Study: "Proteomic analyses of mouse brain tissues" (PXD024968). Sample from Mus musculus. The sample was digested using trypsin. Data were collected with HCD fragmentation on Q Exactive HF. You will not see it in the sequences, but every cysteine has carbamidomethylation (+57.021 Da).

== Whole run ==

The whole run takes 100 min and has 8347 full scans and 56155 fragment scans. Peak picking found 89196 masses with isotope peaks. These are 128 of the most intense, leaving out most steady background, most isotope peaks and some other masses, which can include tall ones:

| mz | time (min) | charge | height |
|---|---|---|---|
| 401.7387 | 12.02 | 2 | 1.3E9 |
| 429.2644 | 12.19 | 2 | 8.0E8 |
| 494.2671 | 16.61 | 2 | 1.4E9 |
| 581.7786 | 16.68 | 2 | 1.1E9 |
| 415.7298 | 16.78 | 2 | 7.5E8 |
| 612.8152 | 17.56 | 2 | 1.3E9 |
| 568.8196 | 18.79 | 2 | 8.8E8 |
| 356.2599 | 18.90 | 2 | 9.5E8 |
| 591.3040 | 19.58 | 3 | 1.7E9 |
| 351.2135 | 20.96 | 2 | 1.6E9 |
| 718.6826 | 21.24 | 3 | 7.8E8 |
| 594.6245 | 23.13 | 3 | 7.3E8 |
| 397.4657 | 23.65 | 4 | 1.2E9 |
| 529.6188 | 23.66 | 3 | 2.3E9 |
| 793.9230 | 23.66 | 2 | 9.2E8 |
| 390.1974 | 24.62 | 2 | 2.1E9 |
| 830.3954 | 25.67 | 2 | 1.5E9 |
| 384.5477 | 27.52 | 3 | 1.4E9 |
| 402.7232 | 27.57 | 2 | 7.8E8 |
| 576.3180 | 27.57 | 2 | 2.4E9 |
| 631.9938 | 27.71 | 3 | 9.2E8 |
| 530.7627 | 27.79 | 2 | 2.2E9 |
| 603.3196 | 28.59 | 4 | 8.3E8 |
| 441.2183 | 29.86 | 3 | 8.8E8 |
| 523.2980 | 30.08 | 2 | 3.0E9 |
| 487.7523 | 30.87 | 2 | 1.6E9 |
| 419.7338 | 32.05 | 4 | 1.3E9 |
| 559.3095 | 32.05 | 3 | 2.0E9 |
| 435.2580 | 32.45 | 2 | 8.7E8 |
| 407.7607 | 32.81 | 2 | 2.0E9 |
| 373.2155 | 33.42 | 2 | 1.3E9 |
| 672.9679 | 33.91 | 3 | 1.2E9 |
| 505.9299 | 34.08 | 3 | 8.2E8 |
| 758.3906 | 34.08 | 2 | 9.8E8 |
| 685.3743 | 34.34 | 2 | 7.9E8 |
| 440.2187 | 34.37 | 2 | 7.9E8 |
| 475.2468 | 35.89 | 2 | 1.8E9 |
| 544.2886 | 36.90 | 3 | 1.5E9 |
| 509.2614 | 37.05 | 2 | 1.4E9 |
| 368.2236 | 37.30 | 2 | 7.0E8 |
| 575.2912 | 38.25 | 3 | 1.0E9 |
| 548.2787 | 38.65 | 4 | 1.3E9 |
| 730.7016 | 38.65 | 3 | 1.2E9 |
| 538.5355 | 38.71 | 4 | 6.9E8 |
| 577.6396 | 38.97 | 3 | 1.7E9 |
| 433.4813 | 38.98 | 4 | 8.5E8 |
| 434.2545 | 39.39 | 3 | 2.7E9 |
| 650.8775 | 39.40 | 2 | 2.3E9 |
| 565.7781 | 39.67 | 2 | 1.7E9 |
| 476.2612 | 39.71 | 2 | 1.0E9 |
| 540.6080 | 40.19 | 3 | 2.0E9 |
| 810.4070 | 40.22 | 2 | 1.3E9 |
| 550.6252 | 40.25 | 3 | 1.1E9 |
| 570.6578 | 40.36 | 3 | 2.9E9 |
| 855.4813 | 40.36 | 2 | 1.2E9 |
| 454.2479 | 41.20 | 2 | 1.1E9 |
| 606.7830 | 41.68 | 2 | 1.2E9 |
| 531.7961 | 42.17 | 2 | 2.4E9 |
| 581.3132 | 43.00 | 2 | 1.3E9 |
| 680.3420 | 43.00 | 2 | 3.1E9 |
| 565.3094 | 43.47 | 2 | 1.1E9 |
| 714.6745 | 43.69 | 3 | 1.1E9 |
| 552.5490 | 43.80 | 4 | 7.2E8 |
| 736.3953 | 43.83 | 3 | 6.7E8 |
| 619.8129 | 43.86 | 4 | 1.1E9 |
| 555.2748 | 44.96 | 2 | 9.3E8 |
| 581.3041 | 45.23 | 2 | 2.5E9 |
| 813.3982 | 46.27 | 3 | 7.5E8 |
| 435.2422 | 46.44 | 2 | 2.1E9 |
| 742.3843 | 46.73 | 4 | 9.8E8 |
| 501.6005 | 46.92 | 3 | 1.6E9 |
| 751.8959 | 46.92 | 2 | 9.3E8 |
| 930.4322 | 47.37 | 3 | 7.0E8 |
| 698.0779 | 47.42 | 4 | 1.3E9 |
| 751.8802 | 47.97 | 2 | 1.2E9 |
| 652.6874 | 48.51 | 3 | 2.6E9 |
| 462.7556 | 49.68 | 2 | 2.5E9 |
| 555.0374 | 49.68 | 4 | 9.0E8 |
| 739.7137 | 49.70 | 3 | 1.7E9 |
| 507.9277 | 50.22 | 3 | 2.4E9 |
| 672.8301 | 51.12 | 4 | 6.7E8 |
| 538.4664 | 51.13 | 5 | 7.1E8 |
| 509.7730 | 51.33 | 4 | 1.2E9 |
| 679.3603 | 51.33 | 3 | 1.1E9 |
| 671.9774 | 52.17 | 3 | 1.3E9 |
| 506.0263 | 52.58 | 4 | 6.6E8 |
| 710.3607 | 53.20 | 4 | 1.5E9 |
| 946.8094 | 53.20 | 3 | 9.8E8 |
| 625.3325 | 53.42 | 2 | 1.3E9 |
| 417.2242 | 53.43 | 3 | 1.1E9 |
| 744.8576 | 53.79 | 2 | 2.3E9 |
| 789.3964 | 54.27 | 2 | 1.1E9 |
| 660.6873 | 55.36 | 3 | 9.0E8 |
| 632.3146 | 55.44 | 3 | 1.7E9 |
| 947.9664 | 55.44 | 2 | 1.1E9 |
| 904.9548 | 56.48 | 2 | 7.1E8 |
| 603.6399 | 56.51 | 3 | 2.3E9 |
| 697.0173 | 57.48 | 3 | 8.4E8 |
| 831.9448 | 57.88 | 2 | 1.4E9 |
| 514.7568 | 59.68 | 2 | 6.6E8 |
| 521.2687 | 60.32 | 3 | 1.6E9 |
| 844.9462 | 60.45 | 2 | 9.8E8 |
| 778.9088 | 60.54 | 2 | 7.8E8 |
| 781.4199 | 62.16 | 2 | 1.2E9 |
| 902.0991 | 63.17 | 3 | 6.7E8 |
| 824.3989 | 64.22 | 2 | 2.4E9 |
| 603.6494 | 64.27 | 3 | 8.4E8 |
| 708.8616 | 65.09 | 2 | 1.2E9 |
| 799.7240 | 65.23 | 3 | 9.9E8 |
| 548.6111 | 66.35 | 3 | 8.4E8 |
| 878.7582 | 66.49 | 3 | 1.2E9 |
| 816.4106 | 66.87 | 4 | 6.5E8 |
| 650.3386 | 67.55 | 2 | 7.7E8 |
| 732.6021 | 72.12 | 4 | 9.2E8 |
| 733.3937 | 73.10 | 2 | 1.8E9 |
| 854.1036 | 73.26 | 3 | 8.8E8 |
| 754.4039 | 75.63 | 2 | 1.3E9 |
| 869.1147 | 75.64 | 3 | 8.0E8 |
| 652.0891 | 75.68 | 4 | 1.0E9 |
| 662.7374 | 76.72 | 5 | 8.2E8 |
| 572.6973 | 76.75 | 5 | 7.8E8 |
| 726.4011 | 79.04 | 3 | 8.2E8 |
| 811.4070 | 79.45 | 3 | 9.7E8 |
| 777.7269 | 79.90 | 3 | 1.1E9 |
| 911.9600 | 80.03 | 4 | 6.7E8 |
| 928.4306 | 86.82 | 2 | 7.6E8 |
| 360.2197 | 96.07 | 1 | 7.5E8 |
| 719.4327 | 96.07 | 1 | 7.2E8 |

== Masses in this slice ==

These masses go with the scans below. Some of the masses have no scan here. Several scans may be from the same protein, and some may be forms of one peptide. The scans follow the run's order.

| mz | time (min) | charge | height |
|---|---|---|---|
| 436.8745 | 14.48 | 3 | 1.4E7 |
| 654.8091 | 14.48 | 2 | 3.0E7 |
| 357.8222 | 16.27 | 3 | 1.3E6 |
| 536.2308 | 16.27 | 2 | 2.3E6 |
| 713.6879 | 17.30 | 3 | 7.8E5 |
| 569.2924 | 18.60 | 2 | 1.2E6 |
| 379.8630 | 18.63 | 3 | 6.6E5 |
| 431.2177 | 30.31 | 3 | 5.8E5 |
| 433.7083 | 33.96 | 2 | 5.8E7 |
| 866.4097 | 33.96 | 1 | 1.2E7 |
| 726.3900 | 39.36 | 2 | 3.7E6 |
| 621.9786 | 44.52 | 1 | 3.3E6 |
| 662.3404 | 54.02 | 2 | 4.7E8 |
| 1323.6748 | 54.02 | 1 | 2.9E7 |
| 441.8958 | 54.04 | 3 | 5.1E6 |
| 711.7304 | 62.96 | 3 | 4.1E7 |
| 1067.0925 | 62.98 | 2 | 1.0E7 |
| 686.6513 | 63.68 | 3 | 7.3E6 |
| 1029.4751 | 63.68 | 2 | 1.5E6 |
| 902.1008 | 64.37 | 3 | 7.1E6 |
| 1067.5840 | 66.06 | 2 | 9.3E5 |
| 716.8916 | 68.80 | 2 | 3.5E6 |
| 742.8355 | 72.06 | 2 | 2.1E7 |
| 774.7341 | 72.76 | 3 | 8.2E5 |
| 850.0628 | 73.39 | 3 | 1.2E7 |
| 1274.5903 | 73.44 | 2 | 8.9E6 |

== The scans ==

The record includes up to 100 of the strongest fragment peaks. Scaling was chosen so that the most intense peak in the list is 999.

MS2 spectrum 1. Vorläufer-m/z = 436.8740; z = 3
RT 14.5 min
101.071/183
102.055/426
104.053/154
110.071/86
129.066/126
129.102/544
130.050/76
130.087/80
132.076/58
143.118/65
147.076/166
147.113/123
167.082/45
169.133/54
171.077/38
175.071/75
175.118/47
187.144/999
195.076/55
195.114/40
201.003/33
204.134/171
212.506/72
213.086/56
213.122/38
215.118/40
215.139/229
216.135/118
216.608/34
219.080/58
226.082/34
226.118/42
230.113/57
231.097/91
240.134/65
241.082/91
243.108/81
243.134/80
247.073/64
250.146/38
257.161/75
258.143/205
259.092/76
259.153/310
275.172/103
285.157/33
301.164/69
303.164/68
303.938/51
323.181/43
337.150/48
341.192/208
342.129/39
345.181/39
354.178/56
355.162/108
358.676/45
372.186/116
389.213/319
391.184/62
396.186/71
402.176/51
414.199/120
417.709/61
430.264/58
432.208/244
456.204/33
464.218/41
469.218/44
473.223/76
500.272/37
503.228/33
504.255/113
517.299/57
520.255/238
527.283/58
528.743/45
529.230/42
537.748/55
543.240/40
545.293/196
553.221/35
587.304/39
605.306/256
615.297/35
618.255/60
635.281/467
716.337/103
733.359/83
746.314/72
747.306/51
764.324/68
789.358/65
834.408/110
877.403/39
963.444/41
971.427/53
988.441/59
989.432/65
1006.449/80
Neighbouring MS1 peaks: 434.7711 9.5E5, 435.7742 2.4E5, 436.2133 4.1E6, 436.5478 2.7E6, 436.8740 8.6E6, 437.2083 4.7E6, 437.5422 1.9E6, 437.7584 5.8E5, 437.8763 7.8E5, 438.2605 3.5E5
Explained peaks:
ion	m/z
y1 +K	147.113
y2 +Q	275.172
y3 +N	389.213
y4 +M	520.255
y5 +D	635.281
y6 +E	764.324
y7 +L	877.403
y8 +E	1006.449
b2 +SS	175.071
b3 +K	303.164
b4 +E	432.208
b4^2	216.608
b5 +L	545.293
b7 +ED	789.358
y1-H2O	129.102
y1-NH3	130.087
y2-H2O	257.161
y2-NH3	258.143
y3-NH3	372.186
y4-NH3	503.228
y5-NH3	618.255
y6-H2O	746.314
y8-H2O	988.441
y8-NH3	989.432
b3-H2O	285.157
b4-H2O	414.199
b5-H2O	527.283
a2	147.076
a5	517.299
int. KELE	500.272
imm Q	101.071
imm E	102.055
imm M	104.053
Best candidate: SSKELEDMNQK, probability 99%
From: Troponin I, fast skeletal muscle (Tnni2, P13412)
Probably co-isolated: TLEETQTYHGK [z=3] - y2 204.134, b2 215.139, y3 341.192, b4 473.223, y4 504.255, y5 605.306, y6 733.359, y7 834.408

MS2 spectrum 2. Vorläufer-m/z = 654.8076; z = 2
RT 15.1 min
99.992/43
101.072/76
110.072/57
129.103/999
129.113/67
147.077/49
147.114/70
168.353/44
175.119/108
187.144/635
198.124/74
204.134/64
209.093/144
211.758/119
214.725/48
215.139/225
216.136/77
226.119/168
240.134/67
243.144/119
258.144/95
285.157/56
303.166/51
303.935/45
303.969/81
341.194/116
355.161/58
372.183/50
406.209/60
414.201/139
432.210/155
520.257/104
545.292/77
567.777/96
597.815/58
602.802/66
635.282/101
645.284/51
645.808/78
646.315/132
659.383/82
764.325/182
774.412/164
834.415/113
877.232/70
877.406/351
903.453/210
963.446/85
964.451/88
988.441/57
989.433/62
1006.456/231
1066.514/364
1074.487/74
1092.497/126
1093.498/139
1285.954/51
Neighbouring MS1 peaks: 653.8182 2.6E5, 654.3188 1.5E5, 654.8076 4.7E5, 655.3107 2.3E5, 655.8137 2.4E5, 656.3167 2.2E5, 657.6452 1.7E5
Same neutral mass as scan 1, at another charge. Shared peaks include that scan's b4, b5, y1, y4, y5, y6, y7 and y8.
Explained peaks:
ion	m/z
y1 +K	147.114
y4 +MNQ	520.257
y5 +D	635.282
y6 +E	764.325
y7 +L	877.406
y8 +E	1006.456
y9^2 +K	567.777
b3 +SSK	303.166
b4 +E	432.210
b5 +L	545.292
y1-H2O	129.103
y2-NH3	258.144
y3-NH3	372.183
y8-H2O	988.441
y8-NH3	989.433
b3-H2O	285.157
b4-H2O	414.201
a2	147.077
parent-H2O^2	645.808
imm Q	101.072
Best candidate: SSKELEDMNQK, probability 99%
From: Troponin I, fast skeletal muscle (Tnni2, P13412)

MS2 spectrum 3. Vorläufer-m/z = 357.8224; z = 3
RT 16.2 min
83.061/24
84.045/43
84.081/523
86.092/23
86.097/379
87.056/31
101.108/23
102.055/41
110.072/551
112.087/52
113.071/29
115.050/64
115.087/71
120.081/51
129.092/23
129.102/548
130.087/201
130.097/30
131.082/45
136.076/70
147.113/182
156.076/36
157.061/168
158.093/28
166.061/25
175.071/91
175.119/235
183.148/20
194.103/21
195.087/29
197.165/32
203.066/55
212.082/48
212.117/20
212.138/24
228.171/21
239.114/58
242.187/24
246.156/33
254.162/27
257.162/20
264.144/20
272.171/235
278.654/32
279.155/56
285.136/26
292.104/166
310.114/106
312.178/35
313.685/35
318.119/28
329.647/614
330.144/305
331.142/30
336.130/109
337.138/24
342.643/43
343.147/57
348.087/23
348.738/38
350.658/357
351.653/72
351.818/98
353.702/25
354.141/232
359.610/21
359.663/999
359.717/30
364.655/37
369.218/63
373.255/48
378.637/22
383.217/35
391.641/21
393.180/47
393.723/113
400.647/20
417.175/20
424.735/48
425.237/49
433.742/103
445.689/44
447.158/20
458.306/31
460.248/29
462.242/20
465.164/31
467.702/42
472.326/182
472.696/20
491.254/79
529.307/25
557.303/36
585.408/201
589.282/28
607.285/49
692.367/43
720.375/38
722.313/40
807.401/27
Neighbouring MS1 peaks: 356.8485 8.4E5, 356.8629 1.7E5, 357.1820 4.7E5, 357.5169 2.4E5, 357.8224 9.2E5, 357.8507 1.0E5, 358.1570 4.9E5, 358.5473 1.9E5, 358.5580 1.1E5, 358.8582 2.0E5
Explained peaks:
ion	m/z
y1 +R	175.119
y2 +P	272.171
y6^2	359.663
y7^2 +D	417.175
y8^2 +T	467.702
b2 +HT	239.114
b3 +D	354.141
b7^2	400.647
y1-NH3	158.093
y2-H2O	254.162
y6-H2O^2	350.658
b3-H2O	336.130
b7-H2O^2	391.641
parent-H2O^3	351.818
int. PD[Cation:Ca]P	348.087
int. PVPD[Cation:Ca]	447.158
imm H	110.072
imm R-NH3	112.087
Best candidate: HTDPVPDPR with a calcium ion in place of two protons (+37.947 Da) (unlocalised), probability 90%
From: Sarcoplasmic/endoplasmic reticulum calcium ATPase 1 (Atp2a1, Q8R429) (or a close relative)

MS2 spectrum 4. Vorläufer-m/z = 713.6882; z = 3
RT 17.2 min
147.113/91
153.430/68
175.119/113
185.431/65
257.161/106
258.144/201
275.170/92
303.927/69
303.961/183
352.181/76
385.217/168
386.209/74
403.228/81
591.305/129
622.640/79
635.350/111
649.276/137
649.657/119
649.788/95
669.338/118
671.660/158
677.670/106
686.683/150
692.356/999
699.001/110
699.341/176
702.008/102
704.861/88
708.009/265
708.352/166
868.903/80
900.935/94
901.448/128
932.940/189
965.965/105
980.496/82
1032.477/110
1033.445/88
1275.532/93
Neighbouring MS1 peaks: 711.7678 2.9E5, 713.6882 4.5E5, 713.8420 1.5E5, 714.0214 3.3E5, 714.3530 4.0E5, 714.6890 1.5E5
Explained peaks:
ion	m/z
y1 +K	147.113
y2 +Q	275.170
y3 +Q	403.228
y11^2	669.338
y12^2 +A	704.861
b3 +IRD	385.217
b9	1032.477
b11^2 +QD[Cation:Na]	649.276
b15^2	868.903
b16^2 +Q	932.940
y2-H2O	257.161
y2-NH3	258.144
y3-NH3	386.209
parent-CH4SO^3	692.356
parent-NH3^3	708.009
Best candidate: IRDQM[Oxidation]AATEQDKTPLQQK and a sodium ion in place of a proton (+21.982 Da), position not fixed by the fragments, probability 40%
From: Sarcoplasmic/endoplasmic reticulum calcium ATPase 1 (Atp2a1, Q8R429), if the peptide is right

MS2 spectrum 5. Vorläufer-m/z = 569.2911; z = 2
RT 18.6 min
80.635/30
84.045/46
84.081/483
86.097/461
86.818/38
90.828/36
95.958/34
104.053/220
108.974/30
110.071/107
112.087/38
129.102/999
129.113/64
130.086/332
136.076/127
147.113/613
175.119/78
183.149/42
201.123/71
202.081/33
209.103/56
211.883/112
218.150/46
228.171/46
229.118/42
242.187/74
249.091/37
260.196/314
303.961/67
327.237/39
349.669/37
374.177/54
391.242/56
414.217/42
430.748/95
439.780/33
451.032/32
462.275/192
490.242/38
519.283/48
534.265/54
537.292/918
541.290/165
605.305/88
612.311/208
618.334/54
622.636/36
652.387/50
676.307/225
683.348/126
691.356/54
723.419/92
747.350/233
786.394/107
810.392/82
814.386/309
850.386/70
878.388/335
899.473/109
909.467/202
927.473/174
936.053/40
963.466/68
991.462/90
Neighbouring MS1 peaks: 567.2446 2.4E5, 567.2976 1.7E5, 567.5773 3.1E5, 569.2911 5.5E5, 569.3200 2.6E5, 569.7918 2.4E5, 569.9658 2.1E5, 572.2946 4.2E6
Explained peaks:
ion	m/z
y1 +K	147.113
y2 +L	260.196
y3 +M	391.242
y4 +A	462.275
b4	490.242
b6 +AD	676.307
b7 +A	747.350
b7^2	374.177
b8 +M	878.388
b9 +L	991.462
y1-H2O	129.102
y1-NH3	130.086
y2-H2O	242.187
b6-CH4SO	612.311
b7-CH4SO	683.348
b8-CH4SO	814.386
b9-CH4SO	927.473
a8	850.386
parent-CH4SO^2	537.292
imm K-NH3	84.081
imm L/I	86.097
imm M	104.053
imm R-NH3	112.087
imm R	129.113
Best candidate: VRM[Oxidation]SADAMLK, probability 99%
From: Troponin I, fast skeletal muscle (Tnni2, P13412)

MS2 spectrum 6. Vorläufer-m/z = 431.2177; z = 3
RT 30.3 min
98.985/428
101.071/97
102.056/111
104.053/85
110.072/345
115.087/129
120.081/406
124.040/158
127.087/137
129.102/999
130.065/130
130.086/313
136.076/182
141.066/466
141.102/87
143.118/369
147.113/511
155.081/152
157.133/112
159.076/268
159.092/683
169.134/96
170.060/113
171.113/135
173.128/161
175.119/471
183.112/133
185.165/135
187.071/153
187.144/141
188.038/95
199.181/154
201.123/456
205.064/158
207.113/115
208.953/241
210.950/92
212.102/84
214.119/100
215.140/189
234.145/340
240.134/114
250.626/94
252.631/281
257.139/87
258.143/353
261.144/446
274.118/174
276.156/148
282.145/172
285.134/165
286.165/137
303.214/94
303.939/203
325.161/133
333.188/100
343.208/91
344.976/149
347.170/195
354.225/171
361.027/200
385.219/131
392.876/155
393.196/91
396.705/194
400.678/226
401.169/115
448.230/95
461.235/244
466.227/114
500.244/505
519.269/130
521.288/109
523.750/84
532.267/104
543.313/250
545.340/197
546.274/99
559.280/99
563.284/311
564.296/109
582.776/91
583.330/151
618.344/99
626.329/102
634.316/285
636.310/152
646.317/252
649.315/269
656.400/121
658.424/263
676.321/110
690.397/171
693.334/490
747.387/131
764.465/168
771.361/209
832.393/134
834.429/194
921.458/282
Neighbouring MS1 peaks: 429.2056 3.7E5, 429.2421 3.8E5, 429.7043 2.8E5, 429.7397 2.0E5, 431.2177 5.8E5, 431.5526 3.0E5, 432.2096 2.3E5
Explained peaks:
ion	m/z
y1 +K	147.113
y2 +R	303.214
y3 +W[Dioxidation]	521.288
y3^2	261.144
y4 +D	636.310
y5 +G	693.334
y5^2	347.170
y6^2 +V	396.705
y8^2 +RD	532.267
y9^3 +L	392.876
b3 +DLR	385.219
b4 +D	500.244
b4^2	250.626
b7 +VGD	771.361
y1-H2O	129.102
y1-NH3	130.086
y3-NH3^2	252.631
y8-NH3^2	523.750
a2	201.123
imm W	159.092
Best candidate: DLRDVGDW[Dioxidation]RK, probability 90%
From: Troponin I, fast skeletal muscle (Tnni2, P13412)

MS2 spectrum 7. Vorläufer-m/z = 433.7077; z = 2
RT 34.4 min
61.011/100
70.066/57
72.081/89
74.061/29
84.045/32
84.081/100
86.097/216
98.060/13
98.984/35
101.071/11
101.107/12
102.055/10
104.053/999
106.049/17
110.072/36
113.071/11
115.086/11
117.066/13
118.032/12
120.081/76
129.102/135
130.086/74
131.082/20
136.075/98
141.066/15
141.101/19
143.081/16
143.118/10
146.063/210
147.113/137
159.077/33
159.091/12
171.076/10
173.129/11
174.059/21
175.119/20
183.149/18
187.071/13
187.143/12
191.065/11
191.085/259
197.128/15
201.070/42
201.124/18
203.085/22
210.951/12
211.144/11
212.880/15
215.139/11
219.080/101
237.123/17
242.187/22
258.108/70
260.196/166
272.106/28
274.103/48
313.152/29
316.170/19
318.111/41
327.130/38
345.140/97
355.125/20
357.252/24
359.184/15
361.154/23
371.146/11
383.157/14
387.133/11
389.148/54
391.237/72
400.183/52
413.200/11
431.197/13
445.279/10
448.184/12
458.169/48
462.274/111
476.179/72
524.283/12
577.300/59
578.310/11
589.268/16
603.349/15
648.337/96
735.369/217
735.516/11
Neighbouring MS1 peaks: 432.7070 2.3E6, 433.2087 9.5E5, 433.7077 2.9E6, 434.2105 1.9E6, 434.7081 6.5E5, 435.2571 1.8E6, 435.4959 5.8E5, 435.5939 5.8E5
Compared with scan 5, the neutral mass is about 271.17 Da lighter. Shared peaks include that scan's y1, y2, y3 and y4. Moved by the same mass: that scan's b4 to 219.080 (b2 here), b7 to 476.179 (b5 here).
Explained peaks:
ion	m/z
y1 +K	147.113
y2 +L	260.196
y3 +M	391.237
y4 +A	462.274
y5 +D	577.300
y6 +A	648.337
y7 +S	735.369
b2 +MS	219.080
b5 +ADA	476.179
y1-H2O	129.102
y1-NH3	130.086
y2-H2O	242.187
y7-H2O^2	359.184
b2-H2O	201.070
b3-H2O	272.106
b4-H2O	387.133
b5-H2O	458.169
a2	191.085
a5	448.184
int. SA-CO	131.082
int. SA-H2O	141.066
int. SA	159.077
int. AD	187.071
int. AM	203.085
int. ADA	258.108
int. SAD	274.103
int. AML	316.170
int. DAM	318.111
int. SADA	345.140
int. ADAM	389.148
int. DAML	431.197
imm K-NH3	84.081
imm L/I	86.097
imm K	101.107
imm M	104.053
Best candidate: MSADAMLK, probability 99%
From: Troponin I, fast skeletal muscle (Tnni2, P13412)

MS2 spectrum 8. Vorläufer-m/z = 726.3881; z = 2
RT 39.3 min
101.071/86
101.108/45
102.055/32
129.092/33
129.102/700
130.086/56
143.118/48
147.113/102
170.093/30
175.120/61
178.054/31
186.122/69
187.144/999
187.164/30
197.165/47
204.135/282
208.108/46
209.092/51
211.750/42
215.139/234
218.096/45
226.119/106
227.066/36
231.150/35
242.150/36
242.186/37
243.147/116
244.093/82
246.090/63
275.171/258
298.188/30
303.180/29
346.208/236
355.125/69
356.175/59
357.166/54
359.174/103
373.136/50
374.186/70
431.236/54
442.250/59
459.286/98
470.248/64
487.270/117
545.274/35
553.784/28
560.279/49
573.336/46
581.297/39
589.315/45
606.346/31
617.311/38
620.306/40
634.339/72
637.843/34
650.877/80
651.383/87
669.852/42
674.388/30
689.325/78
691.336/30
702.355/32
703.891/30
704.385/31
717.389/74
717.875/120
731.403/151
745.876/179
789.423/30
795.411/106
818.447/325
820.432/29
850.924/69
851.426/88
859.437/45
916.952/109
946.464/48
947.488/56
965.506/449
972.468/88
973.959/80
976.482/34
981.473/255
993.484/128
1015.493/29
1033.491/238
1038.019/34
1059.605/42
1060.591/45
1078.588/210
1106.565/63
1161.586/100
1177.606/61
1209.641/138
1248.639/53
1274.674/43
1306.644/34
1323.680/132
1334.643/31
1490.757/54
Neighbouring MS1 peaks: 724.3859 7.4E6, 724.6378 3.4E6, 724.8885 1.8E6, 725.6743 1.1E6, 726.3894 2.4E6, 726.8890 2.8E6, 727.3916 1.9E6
Explained peaks:
ion	m/z
y1 +K	147.113
y2 +G	204.135
y3 +A	275.171
y4 +A	346.208
y5 +I	459.286
y6 +N	573.336
y7 +T	674.388
y8 +G	731.403
y9 +S	818.447
y10 +F	965.506
y11 +L	1078.588
y12 +M	1209.641
y13 +N	1323.680
b2 +KN	243.147
b3 +M	374.186
b4 +L	487.270
b5 +F	634.339
b9	993.484
b10 +I	1106.565
b10^2	553.784
b11 +A	1177.606
b11^2	589.315
b12 +A	1248.639
y1-H2O	129.102
y1-NH3	130.086
y2-H2O	186.122
y10-H2O	947.488
y11-H2O	1060.591
y13-NH3	1306.644
b2-NH3	226.119
b3-H2O	356.175
b4-NH3	470.248
b5-NH3	617.311
b10-NH3^2	545.274
a1	101.108
a5	606.346
parent-H2O^2	717.389
parent-NH3^2	717.875
int. NM-CO	218.096
int. NM	246.090
int. NML	359.174
Best candidate: KNMLFSGTNIAAGK, probability 99%
From: Sarcoplasmic/endoplasmic reticulum calcium ATPase 1 (Atp2a1, Q8R429) (or a close relative)

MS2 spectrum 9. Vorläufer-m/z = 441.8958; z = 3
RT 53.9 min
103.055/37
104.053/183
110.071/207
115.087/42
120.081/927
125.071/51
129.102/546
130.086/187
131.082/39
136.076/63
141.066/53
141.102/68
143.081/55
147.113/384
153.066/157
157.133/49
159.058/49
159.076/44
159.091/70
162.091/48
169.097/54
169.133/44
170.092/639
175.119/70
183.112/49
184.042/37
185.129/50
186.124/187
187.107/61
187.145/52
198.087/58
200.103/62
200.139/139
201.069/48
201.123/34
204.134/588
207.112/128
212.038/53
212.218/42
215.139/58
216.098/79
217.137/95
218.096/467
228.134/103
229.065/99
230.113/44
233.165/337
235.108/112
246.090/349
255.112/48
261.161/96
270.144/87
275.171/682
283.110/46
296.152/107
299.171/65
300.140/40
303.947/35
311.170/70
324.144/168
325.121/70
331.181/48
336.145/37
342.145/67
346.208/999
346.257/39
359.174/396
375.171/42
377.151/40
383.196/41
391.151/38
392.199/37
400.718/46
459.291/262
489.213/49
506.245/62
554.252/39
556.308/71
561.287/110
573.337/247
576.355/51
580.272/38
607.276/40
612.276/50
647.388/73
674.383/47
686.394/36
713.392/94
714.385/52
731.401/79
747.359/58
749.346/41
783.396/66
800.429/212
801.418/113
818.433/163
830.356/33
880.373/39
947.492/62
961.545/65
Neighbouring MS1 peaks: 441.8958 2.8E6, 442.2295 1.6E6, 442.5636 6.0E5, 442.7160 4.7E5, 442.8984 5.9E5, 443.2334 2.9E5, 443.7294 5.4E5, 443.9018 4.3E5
Against scan 8, the neutral mass is about 128.10 Da lighter. Recurring here: that scan's y2, y3, y4, y5, y6, y7, y8 and y9. Moved by the same mass: scan 8's b3 to 246.090 (b2 here), b4 to 359.174 (b3 here), b5 to 506.245 (b4 here).
Explained peaks:
ion	m/z
y1 +K	147.113
y2 +G	204.134
y3 +A	275.171
y4 +A	346.208
y5 +I	459.291
y6 +N	573.337
y7 +T	674.383
y8 +G	731.401
y9 +S	818.433
b2 +NM	246.090
b3 +L	359.174
b4 +F	506.245
y1-H2O	129.102
y1-NH3	130.086
y2-H2O	186.124
y2-NH3	187.107
y6-NH3	556.308
y8-H2O	713.392
y9-H2O	800.429
y9-H2O^2	400.718
y10-H2O	947.492
b2-NH3	229.065
b3-NH3	342.145
b4-NH3	489.213
a2	218.096
a3	331.181
int. AA-CO	115.087
int. GT-CO	131.082
int. GT-H2O	141.066
int. AA	143.081
int. IA-CO	157.133
int. GT	159.076
int. IA	185.129
int. TN-H2O	198.087
int. AAG	200.103
int. NI-CO	200.139
int. FS-CO	207.112
int. TN	216.098
int. NI	228.134
int. LF-CO	233.165
int. FS	235.108
int. LF	261.161
int. NIA	299.171
int. MLF	392.199
imm M	104.053
imm F	120.081
Best candidate: NMLFSGTNIAAGK, probability 99%
From: Sarcoplasmic/endoplasmic reticulum calcium ATPase 1 (Atp2a1, Q8R429) (or a close relative)

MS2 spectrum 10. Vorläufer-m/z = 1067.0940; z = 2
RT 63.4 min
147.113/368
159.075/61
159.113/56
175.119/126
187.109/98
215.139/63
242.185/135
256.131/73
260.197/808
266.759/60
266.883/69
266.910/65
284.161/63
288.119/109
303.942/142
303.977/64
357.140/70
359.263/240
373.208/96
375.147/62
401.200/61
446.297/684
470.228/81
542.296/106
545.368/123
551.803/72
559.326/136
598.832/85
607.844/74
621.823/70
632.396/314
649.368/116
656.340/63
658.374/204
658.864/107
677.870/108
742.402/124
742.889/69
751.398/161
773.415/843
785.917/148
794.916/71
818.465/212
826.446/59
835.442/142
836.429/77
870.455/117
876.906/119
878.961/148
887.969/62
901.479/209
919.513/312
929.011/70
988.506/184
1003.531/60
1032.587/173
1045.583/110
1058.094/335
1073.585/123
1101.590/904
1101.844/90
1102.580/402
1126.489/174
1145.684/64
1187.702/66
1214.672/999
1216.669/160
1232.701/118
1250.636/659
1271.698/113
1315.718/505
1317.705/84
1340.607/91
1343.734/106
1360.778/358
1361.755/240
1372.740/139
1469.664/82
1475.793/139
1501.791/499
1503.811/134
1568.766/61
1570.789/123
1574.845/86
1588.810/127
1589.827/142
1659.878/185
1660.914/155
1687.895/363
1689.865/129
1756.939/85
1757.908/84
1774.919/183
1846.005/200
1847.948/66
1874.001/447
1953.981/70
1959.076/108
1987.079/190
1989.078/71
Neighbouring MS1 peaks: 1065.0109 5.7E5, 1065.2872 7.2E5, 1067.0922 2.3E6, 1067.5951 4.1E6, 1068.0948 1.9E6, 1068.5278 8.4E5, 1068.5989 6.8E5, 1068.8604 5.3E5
Explained peaks:
ion	m/z
y1 +K	147.113
y2 +I	260.197
y3 +V	359.263
y4 +S	446.297
y5 +V	545.368
y6 +S	632.396
y8 +GE	818.465
y9 +T	919.513
y10 +L	1032.587
y11 +I	1145.684
y12 +S	1232.701
y13 +Q	1360.778
y14 +D	1475.793
y15 +V	1574.845
b5	559.326
b7 +VD	773.415
b8 +Q	901.479
b9 +S	988.506
b10 +I	1101.590
b11 +L	1214.672
b11^2	607.844
b12 +T	1315.718
b12^2	658.374
b13 +G	1372.740
b14 +E	1501.791
b14^2	751.398
b15 +S	1588.810
b15^2	794.916
b16 +V	1687.895
b17 +S	1774.919
b17^2	887.969
b18 +V	1874.001
b19 +I	1987.079
y2-H2O	242.185
y13-NH3	1343.734
b5-NH3	542.296
b11-H2O^2	598.832
b12-H2O^2	649.368
b13-H2O^2	677.870
b14-H2O^2	742.402
b14-NH3^2	742.889
b15-H2O	1570.789
b15-H2O^2	785.917
b16-H2O^2	835.442
b17-H2O	1756.939
b17-NH3	1757.908
b17-H2O^2	878.961
a18	1846.005
a19	1959.076
parent-H2O^2	1058.094
int. TG	159.075
int. SV-CO	159.113
int. SV	187.109
int. TL	215.139
int. TGE	288.119
int. SVSV	373.208
int. LTGE	401.200
Best candidate: STTLRVDQSILTGESVSVIK, probability 99%
From: Sarcoplasmic/endoplasmic reticulum calcium ATPase 1 (Atp2a1, Q8R429) (or a close relative)

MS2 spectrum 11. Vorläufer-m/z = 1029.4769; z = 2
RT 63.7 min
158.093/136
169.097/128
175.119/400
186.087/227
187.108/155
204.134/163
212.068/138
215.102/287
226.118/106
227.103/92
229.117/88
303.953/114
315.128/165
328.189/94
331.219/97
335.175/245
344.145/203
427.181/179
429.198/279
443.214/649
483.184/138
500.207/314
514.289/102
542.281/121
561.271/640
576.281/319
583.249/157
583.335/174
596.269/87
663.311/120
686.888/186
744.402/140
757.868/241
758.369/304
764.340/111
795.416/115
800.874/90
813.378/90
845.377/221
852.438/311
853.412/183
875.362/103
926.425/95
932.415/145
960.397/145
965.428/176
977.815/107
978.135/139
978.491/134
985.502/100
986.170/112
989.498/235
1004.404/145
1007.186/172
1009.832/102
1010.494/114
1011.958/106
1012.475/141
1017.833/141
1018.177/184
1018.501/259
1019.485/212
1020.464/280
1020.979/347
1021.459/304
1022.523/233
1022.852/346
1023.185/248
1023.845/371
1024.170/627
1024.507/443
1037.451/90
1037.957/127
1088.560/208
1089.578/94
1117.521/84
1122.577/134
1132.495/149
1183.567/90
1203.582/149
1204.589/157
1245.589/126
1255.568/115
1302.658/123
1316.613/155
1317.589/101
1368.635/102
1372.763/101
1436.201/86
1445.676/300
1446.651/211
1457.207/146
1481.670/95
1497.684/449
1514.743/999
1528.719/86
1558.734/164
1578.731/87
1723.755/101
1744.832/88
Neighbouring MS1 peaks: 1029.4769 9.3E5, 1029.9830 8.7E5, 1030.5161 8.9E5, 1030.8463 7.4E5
Explained peaks:
ion	m/z
y2 +GK	204.134
y3 +M	335.175
y5 +PE	561.271
y7 +YE[Cation:Na]	875.362
y8 +E	1004.404
y9 +K	1132.495
y10 +L	1245.589
y11 +A	1316.613
y12 +E	1445.676
y13 +I	1558.734
b2 +NA	186.087
b3 +E	315.128
b5 +NA	500.207
b8 +IEA	813.378
b13	1497.684
b15 +PE	1723.755
y2-NH3	187.108
b5-NH3	483.184
b6-NH3	596.269
a2	158.093
parent-H2O^2	1020.464
parent-NH3^2	1020.979
Best candidate: NAENAIEALKEYEPEMGK + a sodium ion in place of a proton (+21.982 Da) (site open), probability 90%
From: Sarcoplasmic/endoplasmic reticulum calcium ATPase 1 (Atp2a1, Q8R429) (or a close relative)

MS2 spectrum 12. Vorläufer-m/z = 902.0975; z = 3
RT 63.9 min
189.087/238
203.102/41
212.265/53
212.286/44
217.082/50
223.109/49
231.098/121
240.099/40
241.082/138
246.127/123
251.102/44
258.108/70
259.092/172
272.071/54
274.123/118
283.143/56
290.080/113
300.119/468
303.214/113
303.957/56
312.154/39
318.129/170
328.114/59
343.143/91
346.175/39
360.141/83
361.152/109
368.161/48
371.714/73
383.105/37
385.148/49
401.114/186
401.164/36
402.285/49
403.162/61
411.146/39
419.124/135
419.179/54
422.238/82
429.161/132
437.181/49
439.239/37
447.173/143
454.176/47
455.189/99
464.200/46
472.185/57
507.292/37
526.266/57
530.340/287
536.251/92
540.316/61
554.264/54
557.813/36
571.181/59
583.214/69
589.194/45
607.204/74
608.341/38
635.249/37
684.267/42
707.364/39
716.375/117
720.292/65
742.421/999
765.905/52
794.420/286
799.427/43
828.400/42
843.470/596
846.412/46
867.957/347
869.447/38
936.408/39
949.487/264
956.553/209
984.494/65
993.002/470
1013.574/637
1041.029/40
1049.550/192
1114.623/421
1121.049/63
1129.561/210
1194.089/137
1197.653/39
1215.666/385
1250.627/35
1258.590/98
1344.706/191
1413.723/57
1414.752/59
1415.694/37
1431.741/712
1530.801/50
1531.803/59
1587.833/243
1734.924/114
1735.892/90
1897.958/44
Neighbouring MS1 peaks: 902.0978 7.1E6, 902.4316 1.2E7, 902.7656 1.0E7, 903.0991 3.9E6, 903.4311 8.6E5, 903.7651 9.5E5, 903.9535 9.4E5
Explained peaks:
ion	m/z
y2 +KR	303.214
y3 +V	402.285
y4 +Q	530.340
y6 +PD	742.421
y6^2	371.714
y7 +T	843.470
y7^2	422.238
y8 +L	956.553
y9 +G	1013.574
y9^2	507.292
y10 +T	1114.623
y10^2	557.813
y11 +T	1215.666
y11^2	608.341
y12 +E	1344.706
y13 +S	1431.741
y13^2	716.375
y14 +V	1530.801
y14^2	765.905
y15 +G	1587.833
y15^2	794.420
y16 +F	1734.924
y16^2	867.957
y17 +Y	1897.958
y17^2	949.487
y18^2 +S	993.002
y19^2 +L	1049.550
y20^2 +C	1129.561
y21^2 +E	1194.089
y22^2 +E	1258.590
b2 +ST	189.087
b3 +E	318.129
b4 +E	447.173
b5 +C	607.204
b6 +L	720.292
y11-H2O	1197.653
y13-H2O	1413.723
y13-H2O^2	707.364
y18-NH3^2	984.494
y19-NH3^2	1041.029
y20-NH3^2	1121.049
b3-H2O	300.119
b4-H2O	429.161
b5-H2O	589.194
a4	419.179
int. TT	203.102
int. SE	217.082
int. SY-CO	223.109
int. TE	231.098
int. EE-H2O	241.082
int. CL-CO	246.127
int. SY	251.102
int. EE	259.092
int. EC-H2O	272.071
int. CL	274.123
int. EC	290.080
int. CLS-H2O	343.143
int. TEE	360.141
int. CLS	361.152
int. YFG	368.161
int. EEC-H2O	401.114
int. ECL	403.162
int. EEC	419.124
int. SYFG	455.189
y14 iso1	1531.803
Best candidate: STEECLSYFGVSETTGLTPDQVKR, probability 99%
From: Sarcoplasmic/endoplasmic reticulum calcium ATPase 1 (Atp2a1, Q8R429)

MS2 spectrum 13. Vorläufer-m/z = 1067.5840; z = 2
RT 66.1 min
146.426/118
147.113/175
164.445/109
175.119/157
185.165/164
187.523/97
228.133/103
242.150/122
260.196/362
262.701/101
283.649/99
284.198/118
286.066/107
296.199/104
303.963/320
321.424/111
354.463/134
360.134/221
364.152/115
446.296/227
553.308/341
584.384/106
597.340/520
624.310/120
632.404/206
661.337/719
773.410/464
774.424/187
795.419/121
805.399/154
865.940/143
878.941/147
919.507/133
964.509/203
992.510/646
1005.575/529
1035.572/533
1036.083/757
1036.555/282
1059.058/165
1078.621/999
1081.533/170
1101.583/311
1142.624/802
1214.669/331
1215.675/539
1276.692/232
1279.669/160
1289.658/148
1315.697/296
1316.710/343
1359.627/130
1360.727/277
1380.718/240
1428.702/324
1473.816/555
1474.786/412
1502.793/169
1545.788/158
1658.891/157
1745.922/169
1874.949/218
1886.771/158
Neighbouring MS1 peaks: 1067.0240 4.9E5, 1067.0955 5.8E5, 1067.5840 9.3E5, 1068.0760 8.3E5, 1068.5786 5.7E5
Against scan 10, the neutral mass is about 0.98 Da heavier. Shared peaks include that scan's b7, y1, y2, y4, y6 and y9. Shifted by that mass, divided by the ion's charge: that scan's b11 to 1215.675, b12 to 1316.710, b14 to 1502.793, b15^2 to 795.419, b18 to 1874.949.
Explained peaks:
ion	m/z
y1 +K	147.113
y2 +I	260.196
y4 +SV	446.296
y6 +SV	632.404
y9 +TGE	919.507
b7	773.410
b11	1215.675
b12 +T	1316.710
b14 +GE	1502.793
b15^2 +S	795.419
b18 +VSV	1874.949
parent-NH3^2	1059.058
Best candidate: STTLRVDQ[Deamidated]SILTGESVSVIK, probability 50%
From: Sarcoplasmic/endoplasmic reticulum calcium ATPase 1 (Atp2a1, Q8R429) (or a close relative), if the peptide is right

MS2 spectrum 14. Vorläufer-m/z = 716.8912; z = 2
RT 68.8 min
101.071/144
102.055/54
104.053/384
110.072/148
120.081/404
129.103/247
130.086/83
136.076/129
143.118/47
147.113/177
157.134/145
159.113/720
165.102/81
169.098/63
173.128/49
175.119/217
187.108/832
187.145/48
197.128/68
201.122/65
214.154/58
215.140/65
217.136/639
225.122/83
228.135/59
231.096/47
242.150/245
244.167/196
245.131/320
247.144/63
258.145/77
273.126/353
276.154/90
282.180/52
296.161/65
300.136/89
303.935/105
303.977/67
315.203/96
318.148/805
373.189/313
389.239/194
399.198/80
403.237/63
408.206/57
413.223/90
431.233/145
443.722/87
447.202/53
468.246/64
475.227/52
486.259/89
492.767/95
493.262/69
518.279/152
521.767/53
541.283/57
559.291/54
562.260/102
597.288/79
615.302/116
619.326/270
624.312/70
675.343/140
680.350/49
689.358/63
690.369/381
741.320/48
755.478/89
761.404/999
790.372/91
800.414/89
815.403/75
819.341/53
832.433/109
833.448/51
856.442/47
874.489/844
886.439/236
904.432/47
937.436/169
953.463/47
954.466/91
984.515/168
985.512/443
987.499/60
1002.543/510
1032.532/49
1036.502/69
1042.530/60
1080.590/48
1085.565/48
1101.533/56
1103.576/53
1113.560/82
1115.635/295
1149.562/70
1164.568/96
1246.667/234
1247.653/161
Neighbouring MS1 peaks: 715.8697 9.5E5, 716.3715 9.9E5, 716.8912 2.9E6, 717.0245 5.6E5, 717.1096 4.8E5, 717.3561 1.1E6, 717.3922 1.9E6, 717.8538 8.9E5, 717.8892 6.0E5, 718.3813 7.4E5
Explained peaks:
ion	m/z
y1 +K	147.113
y2 +E	276.154
y3 +L	389.239
y4 +E	518.279
y5 +T	619.326
y6 +A	690.369
y7 +A	761.404
y8 +I	874.489
y9 +Q	1002.543
y10 +L	1115.635
y11 +M	1246.667
b2 +SV	187.108
b3 +M	318.148
b4 +L	431.233
b5 +Q	559.291
y1-H2O	129.103
y1-NH3	130.086
y2-H2O	258.145
y9-NH3	985.512
y9-H2O^2	492.767
y9-NH3^2	493.262
b2-H2O	169.098
b3-H2O	300.136
b4-H2O	413.223
b5-H2O	541.283
a2	159.113
a4	403.237
int. LQ-CO	214.154
int. ML-CO	217.136
int. TE	231.096
int. LQ	242.150
int. ML	245.131
int. MLQ	373.189
imm Q	101.071
imm E	102.055
imm M	104.053
Best candidate: SVMLQIAATELEK, probability 99%
From: Troponin I, fast skeletal muscle (Tnni2, P13412)

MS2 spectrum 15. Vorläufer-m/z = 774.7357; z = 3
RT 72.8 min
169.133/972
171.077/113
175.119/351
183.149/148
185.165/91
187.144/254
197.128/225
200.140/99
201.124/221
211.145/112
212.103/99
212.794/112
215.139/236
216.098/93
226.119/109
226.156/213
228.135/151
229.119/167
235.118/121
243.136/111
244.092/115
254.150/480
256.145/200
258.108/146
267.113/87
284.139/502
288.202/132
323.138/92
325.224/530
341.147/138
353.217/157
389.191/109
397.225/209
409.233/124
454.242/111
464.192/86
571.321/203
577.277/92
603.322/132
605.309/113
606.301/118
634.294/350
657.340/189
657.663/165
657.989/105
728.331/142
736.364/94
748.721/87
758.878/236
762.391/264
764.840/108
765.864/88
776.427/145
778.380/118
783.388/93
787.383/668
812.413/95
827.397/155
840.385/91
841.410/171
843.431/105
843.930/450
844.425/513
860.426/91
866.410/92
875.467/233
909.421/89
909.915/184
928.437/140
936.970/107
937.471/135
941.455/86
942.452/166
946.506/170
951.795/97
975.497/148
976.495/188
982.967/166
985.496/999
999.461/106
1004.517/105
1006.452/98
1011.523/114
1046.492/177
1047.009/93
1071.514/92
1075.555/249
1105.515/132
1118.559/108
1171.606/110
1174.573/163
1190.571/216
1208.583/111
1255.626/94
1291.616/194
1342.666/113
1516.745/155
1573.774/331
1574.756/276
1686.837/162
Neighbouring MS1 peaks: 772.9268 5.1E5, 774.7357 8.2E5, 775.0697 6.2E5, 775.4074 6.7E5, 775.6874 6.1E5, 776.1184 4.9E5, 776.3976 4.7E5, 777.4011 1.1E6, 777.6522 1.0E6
Explained peaks:
ion	m/z
y1 +R	175.119
y3 +CE	464.192
y4 +L	577.277
y5 +G	634.294
y6 +K	762.391
y7 +I	875.467
y8 +A	946.506
y9 +E	1075.555
y10 +D	1190.571
y11 +T	1291.616
y13 +PQ	1516.745
y13^2	758.878
y14 +G	1573.774
y14^2	787.383
y15 +L	1686.837
y15^2	843.930
y16^2 +W	936.970
y17^2 +P	985.496
b3 +VGP	254.150
b4 +V	353.217
y14-H2O^2	778.380
y16-NH3^2	928.437
y17-H2O^2	976.495
a3	226.156
a4	325.224
int. PWL	397.225
int. PWLG	454.242
y15^2 iso1	844.425
y16^2 iso1	937.471
Best candidate: VGPVPWLGPQTDEAIKGLCER, probability 98%
From: Ferrochelatase, mitochondrial (Fech, P22315)

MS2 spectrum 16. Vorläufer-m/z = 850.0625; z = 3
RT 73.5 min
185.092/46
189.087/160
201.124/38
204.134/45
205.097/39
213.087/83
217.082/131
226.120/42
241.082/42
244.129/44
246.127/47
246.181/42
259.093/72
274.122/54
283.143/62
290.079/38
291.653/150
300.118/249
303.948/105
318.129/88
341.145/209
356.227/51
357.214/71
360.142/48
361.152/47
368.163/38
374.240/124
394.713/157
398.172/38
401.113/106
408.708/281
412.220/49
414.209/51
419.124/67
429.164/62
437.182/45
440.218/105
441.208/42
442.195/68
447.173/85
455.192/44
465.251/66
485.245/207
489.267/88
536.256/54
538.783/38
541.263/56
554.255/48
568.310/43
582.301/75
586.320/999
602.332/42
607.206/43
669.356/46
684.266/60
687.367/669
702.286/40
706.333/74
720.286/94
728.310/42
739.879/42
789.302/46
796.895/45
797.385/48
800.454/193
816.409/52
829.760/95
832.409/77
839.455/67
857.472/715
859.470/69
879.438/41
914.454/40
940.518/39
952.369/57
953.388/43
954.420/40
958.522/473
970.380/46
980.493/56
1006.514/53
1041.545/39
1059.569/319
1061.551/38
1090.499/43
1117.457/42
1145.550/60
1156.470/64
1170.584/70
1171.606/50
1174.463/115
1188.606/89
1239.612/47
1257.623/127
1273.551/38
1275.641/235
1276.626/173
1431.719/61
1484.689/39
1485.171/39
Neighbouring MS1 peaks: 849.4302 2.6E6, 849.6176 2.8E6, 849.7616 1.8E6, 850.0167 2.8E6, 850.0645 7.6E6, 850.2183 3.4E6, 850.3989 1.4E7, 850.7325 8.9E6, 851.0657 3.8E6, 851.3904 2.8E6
Against scan 12, the neutral mass is about 156.11 Da lighter. The peaks in common include that scan's b2, b3, b4, b5 and b6. Shifted by that mass: that scan's y3 to 246.181 (y2 here), y4 to 374.240 (y3 here), y6 to 586.320 (y5 here), y7 to 687.367 (y6 here), y8 to 800.454 (y7 here).
Explained peaks:
ion	m/z
y2 +VK	246.181
y3 +Q	374.240
y4 +D	489.267
y5 +P	586.320
y6 +T	687.367
y7 +L	800.454
y8 +G	857.472
y9 +T	958.522
y10 +T	1059.569
y11 +E	1188.606
y12 +S	1275.641
b2 +ST	189.087
b3 +E	318.129
b4 +E	447.173
b5 +C	607.206
b6 +L	720.286
b8 +SY	970.380
b9 +F	1117.457
b10 +G	1174.463
b11 +V	1273.551
y3-H2O	356.227
y3-NH3	357.214
y5-H2O	568.310
y6-H2O	669.356
y8-H2O	839.455
y9-H2O	940.518
y12-H2O	1257.623
b3-H2O	300.118
b4-H2O	429.164
b7-H2O	789.302
b8-H2O	952.369
b10-H2O	1156.470
int. PD-CO	185.092
int. LS	201.124
int. FG	205.097
int. PD	213.087
int. SE	217.082
int. GVS-H2O	226.120
int. EE-H2O	241.082
int. GVS	244.129
int. EE	259.093
int. EC	290.079
int. PDQ	341.145
int. TEE	360.142
int. CLS	361.152
int. YFG	368.163
int. SYF	398.172
int. EEC-H2O	401.113
int. EEC	419.124
int. TPDQ	442.195
int. SYFG	455.192
Best candidate: STEECLSYFGVSETTGLTPDQVK, probability 99%
From: Sarcoplasmic/endoplasmic reticulum calcium ATPase 1 (Atp2a1, Q8R429)
Probably co-isolated: LCYVALDFEQEMATAASSSSLEK [z=3] - b2 274.122, b3 437.182, b4 536.256, y9 879.438, y10 980.493

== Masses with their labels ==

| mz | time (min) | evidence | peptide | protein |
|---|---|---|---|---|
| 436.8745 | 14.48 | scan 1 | SSKELEDMNQK | Tnni2 |
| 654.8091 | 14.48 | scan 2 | SSKELEDMNQK | Tnni2 |
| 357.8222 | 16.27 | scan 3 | HTDPVPDPR plus a calcium ion in place of two protons (+37.947 Da), site not determined | Atp2a1 (or a close relative) |
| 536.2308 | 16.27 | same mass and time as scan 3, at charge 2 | HTDPVPDPR plus a calcium ion in place of two protons (+37.947 Da), site not determined | Atp2a1 (or a close relative) |
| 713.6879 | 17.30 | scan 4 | IRDQM[Oxidation]AATEQDKTPLQQK + a sodium ion in place of a proton (+21.982 Da) (site open) (only a guess) | Atp2a1, if the peptide is right |
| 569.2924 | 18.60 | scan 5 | VRM[Oxidation]SADAMLK | Tnni2 |
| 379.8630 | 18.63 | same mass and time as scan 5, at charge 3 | VRM[Oxidation]SADAMLK | Tnni2 |
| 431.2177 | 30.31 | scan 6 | DLRDVGDW[Dioxidation]RK | Tnni2 |
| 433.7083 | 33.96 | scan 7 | MSADAMLK | Tnni2 |
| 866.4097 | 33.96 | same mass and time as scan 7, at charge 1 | MSADAMLK | Tnni2 |
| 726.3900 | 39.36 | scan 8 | KNMLFSGTNIAAGK | Atp2a1 (or a close relative) |
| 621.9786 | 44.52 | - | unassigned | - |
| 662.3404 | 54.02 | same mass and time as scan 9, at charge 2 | NMLFSGTNIAAGK | Atp2a1 (or a close relative) |
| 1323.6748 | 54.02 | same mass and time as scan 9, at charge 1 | NMLFSGTNIAAGK | Atp2a1 (or a close relative) |
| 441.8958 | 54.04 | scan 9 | NMLFSGTNIAAGK | Atp2a1 (or a close relative) |
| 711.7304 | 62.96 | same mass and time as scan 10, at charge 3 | STTLRVDQSILTGESVSVIK | Atp2a1 (or a close relative) |
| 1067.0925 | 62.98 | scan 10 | STTLRVDQSILTGESVSVIK | Atp2a1 (or a close relative) |
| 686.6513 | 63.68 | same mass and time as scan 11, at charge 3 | NAENAIEALKEYEPEMGK and a sodium ion in place of a proton (+21.982 Da), position not fixed by the fragments | Atp2a1 (or a close relative) |
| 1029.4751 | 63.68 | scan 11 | NAENAIEALKEYEPEMGK, carrying a sodium ion in place of a proton (+21.982 Da) at an undetermined site | Atp2a1 (or a close relative) |
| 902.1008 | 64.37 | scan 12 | STEECLSYFGVSETTGLTPDQVKR | Atp2a1 |
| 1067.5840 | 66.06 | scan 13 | STTLRVDQ[Deamidated]SILTGESVSVIK (uncertain) | Atp2a1 (or a close relative), if the peptide is right |
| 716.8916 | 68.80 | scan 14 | SVMLQIAATELEK | Tnni2 |
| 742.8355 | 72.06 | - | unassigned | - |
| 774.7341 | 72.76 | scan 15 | VGPVPWLGPQTDEAIKGLCER | Fech |
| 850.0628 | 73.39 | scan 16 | STEECLSYFGVSETTGLTPDQVK | Atp2a1 |
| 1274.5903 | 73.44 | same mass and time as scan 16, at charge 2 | STEECLSYFGVSETTGLTPDQVK | Atp2a1 |

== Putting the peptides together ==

- Scans 1, 2, 5, 6, 7 and 14: 5 peptides of Troponin I, fast skeletal muscle (Tnni2, P13412). These scans cover residues 20-32, 89-99, 115-124 and 154-163 of its 182 residues.
- Scans 3, 8, 9, 10, 11, 12 and 16: 7 peptides of Sarcoplasmic/endoplasmic reticulum calcium ATPase 1 (Atp2a1, Q8R429). These scans cover residues 8-31, 111-128, 170-198 and 205-218 of its 994 residues. 5 of the peptides could also come from a close relative. Scans 4 and 13 may belong here too.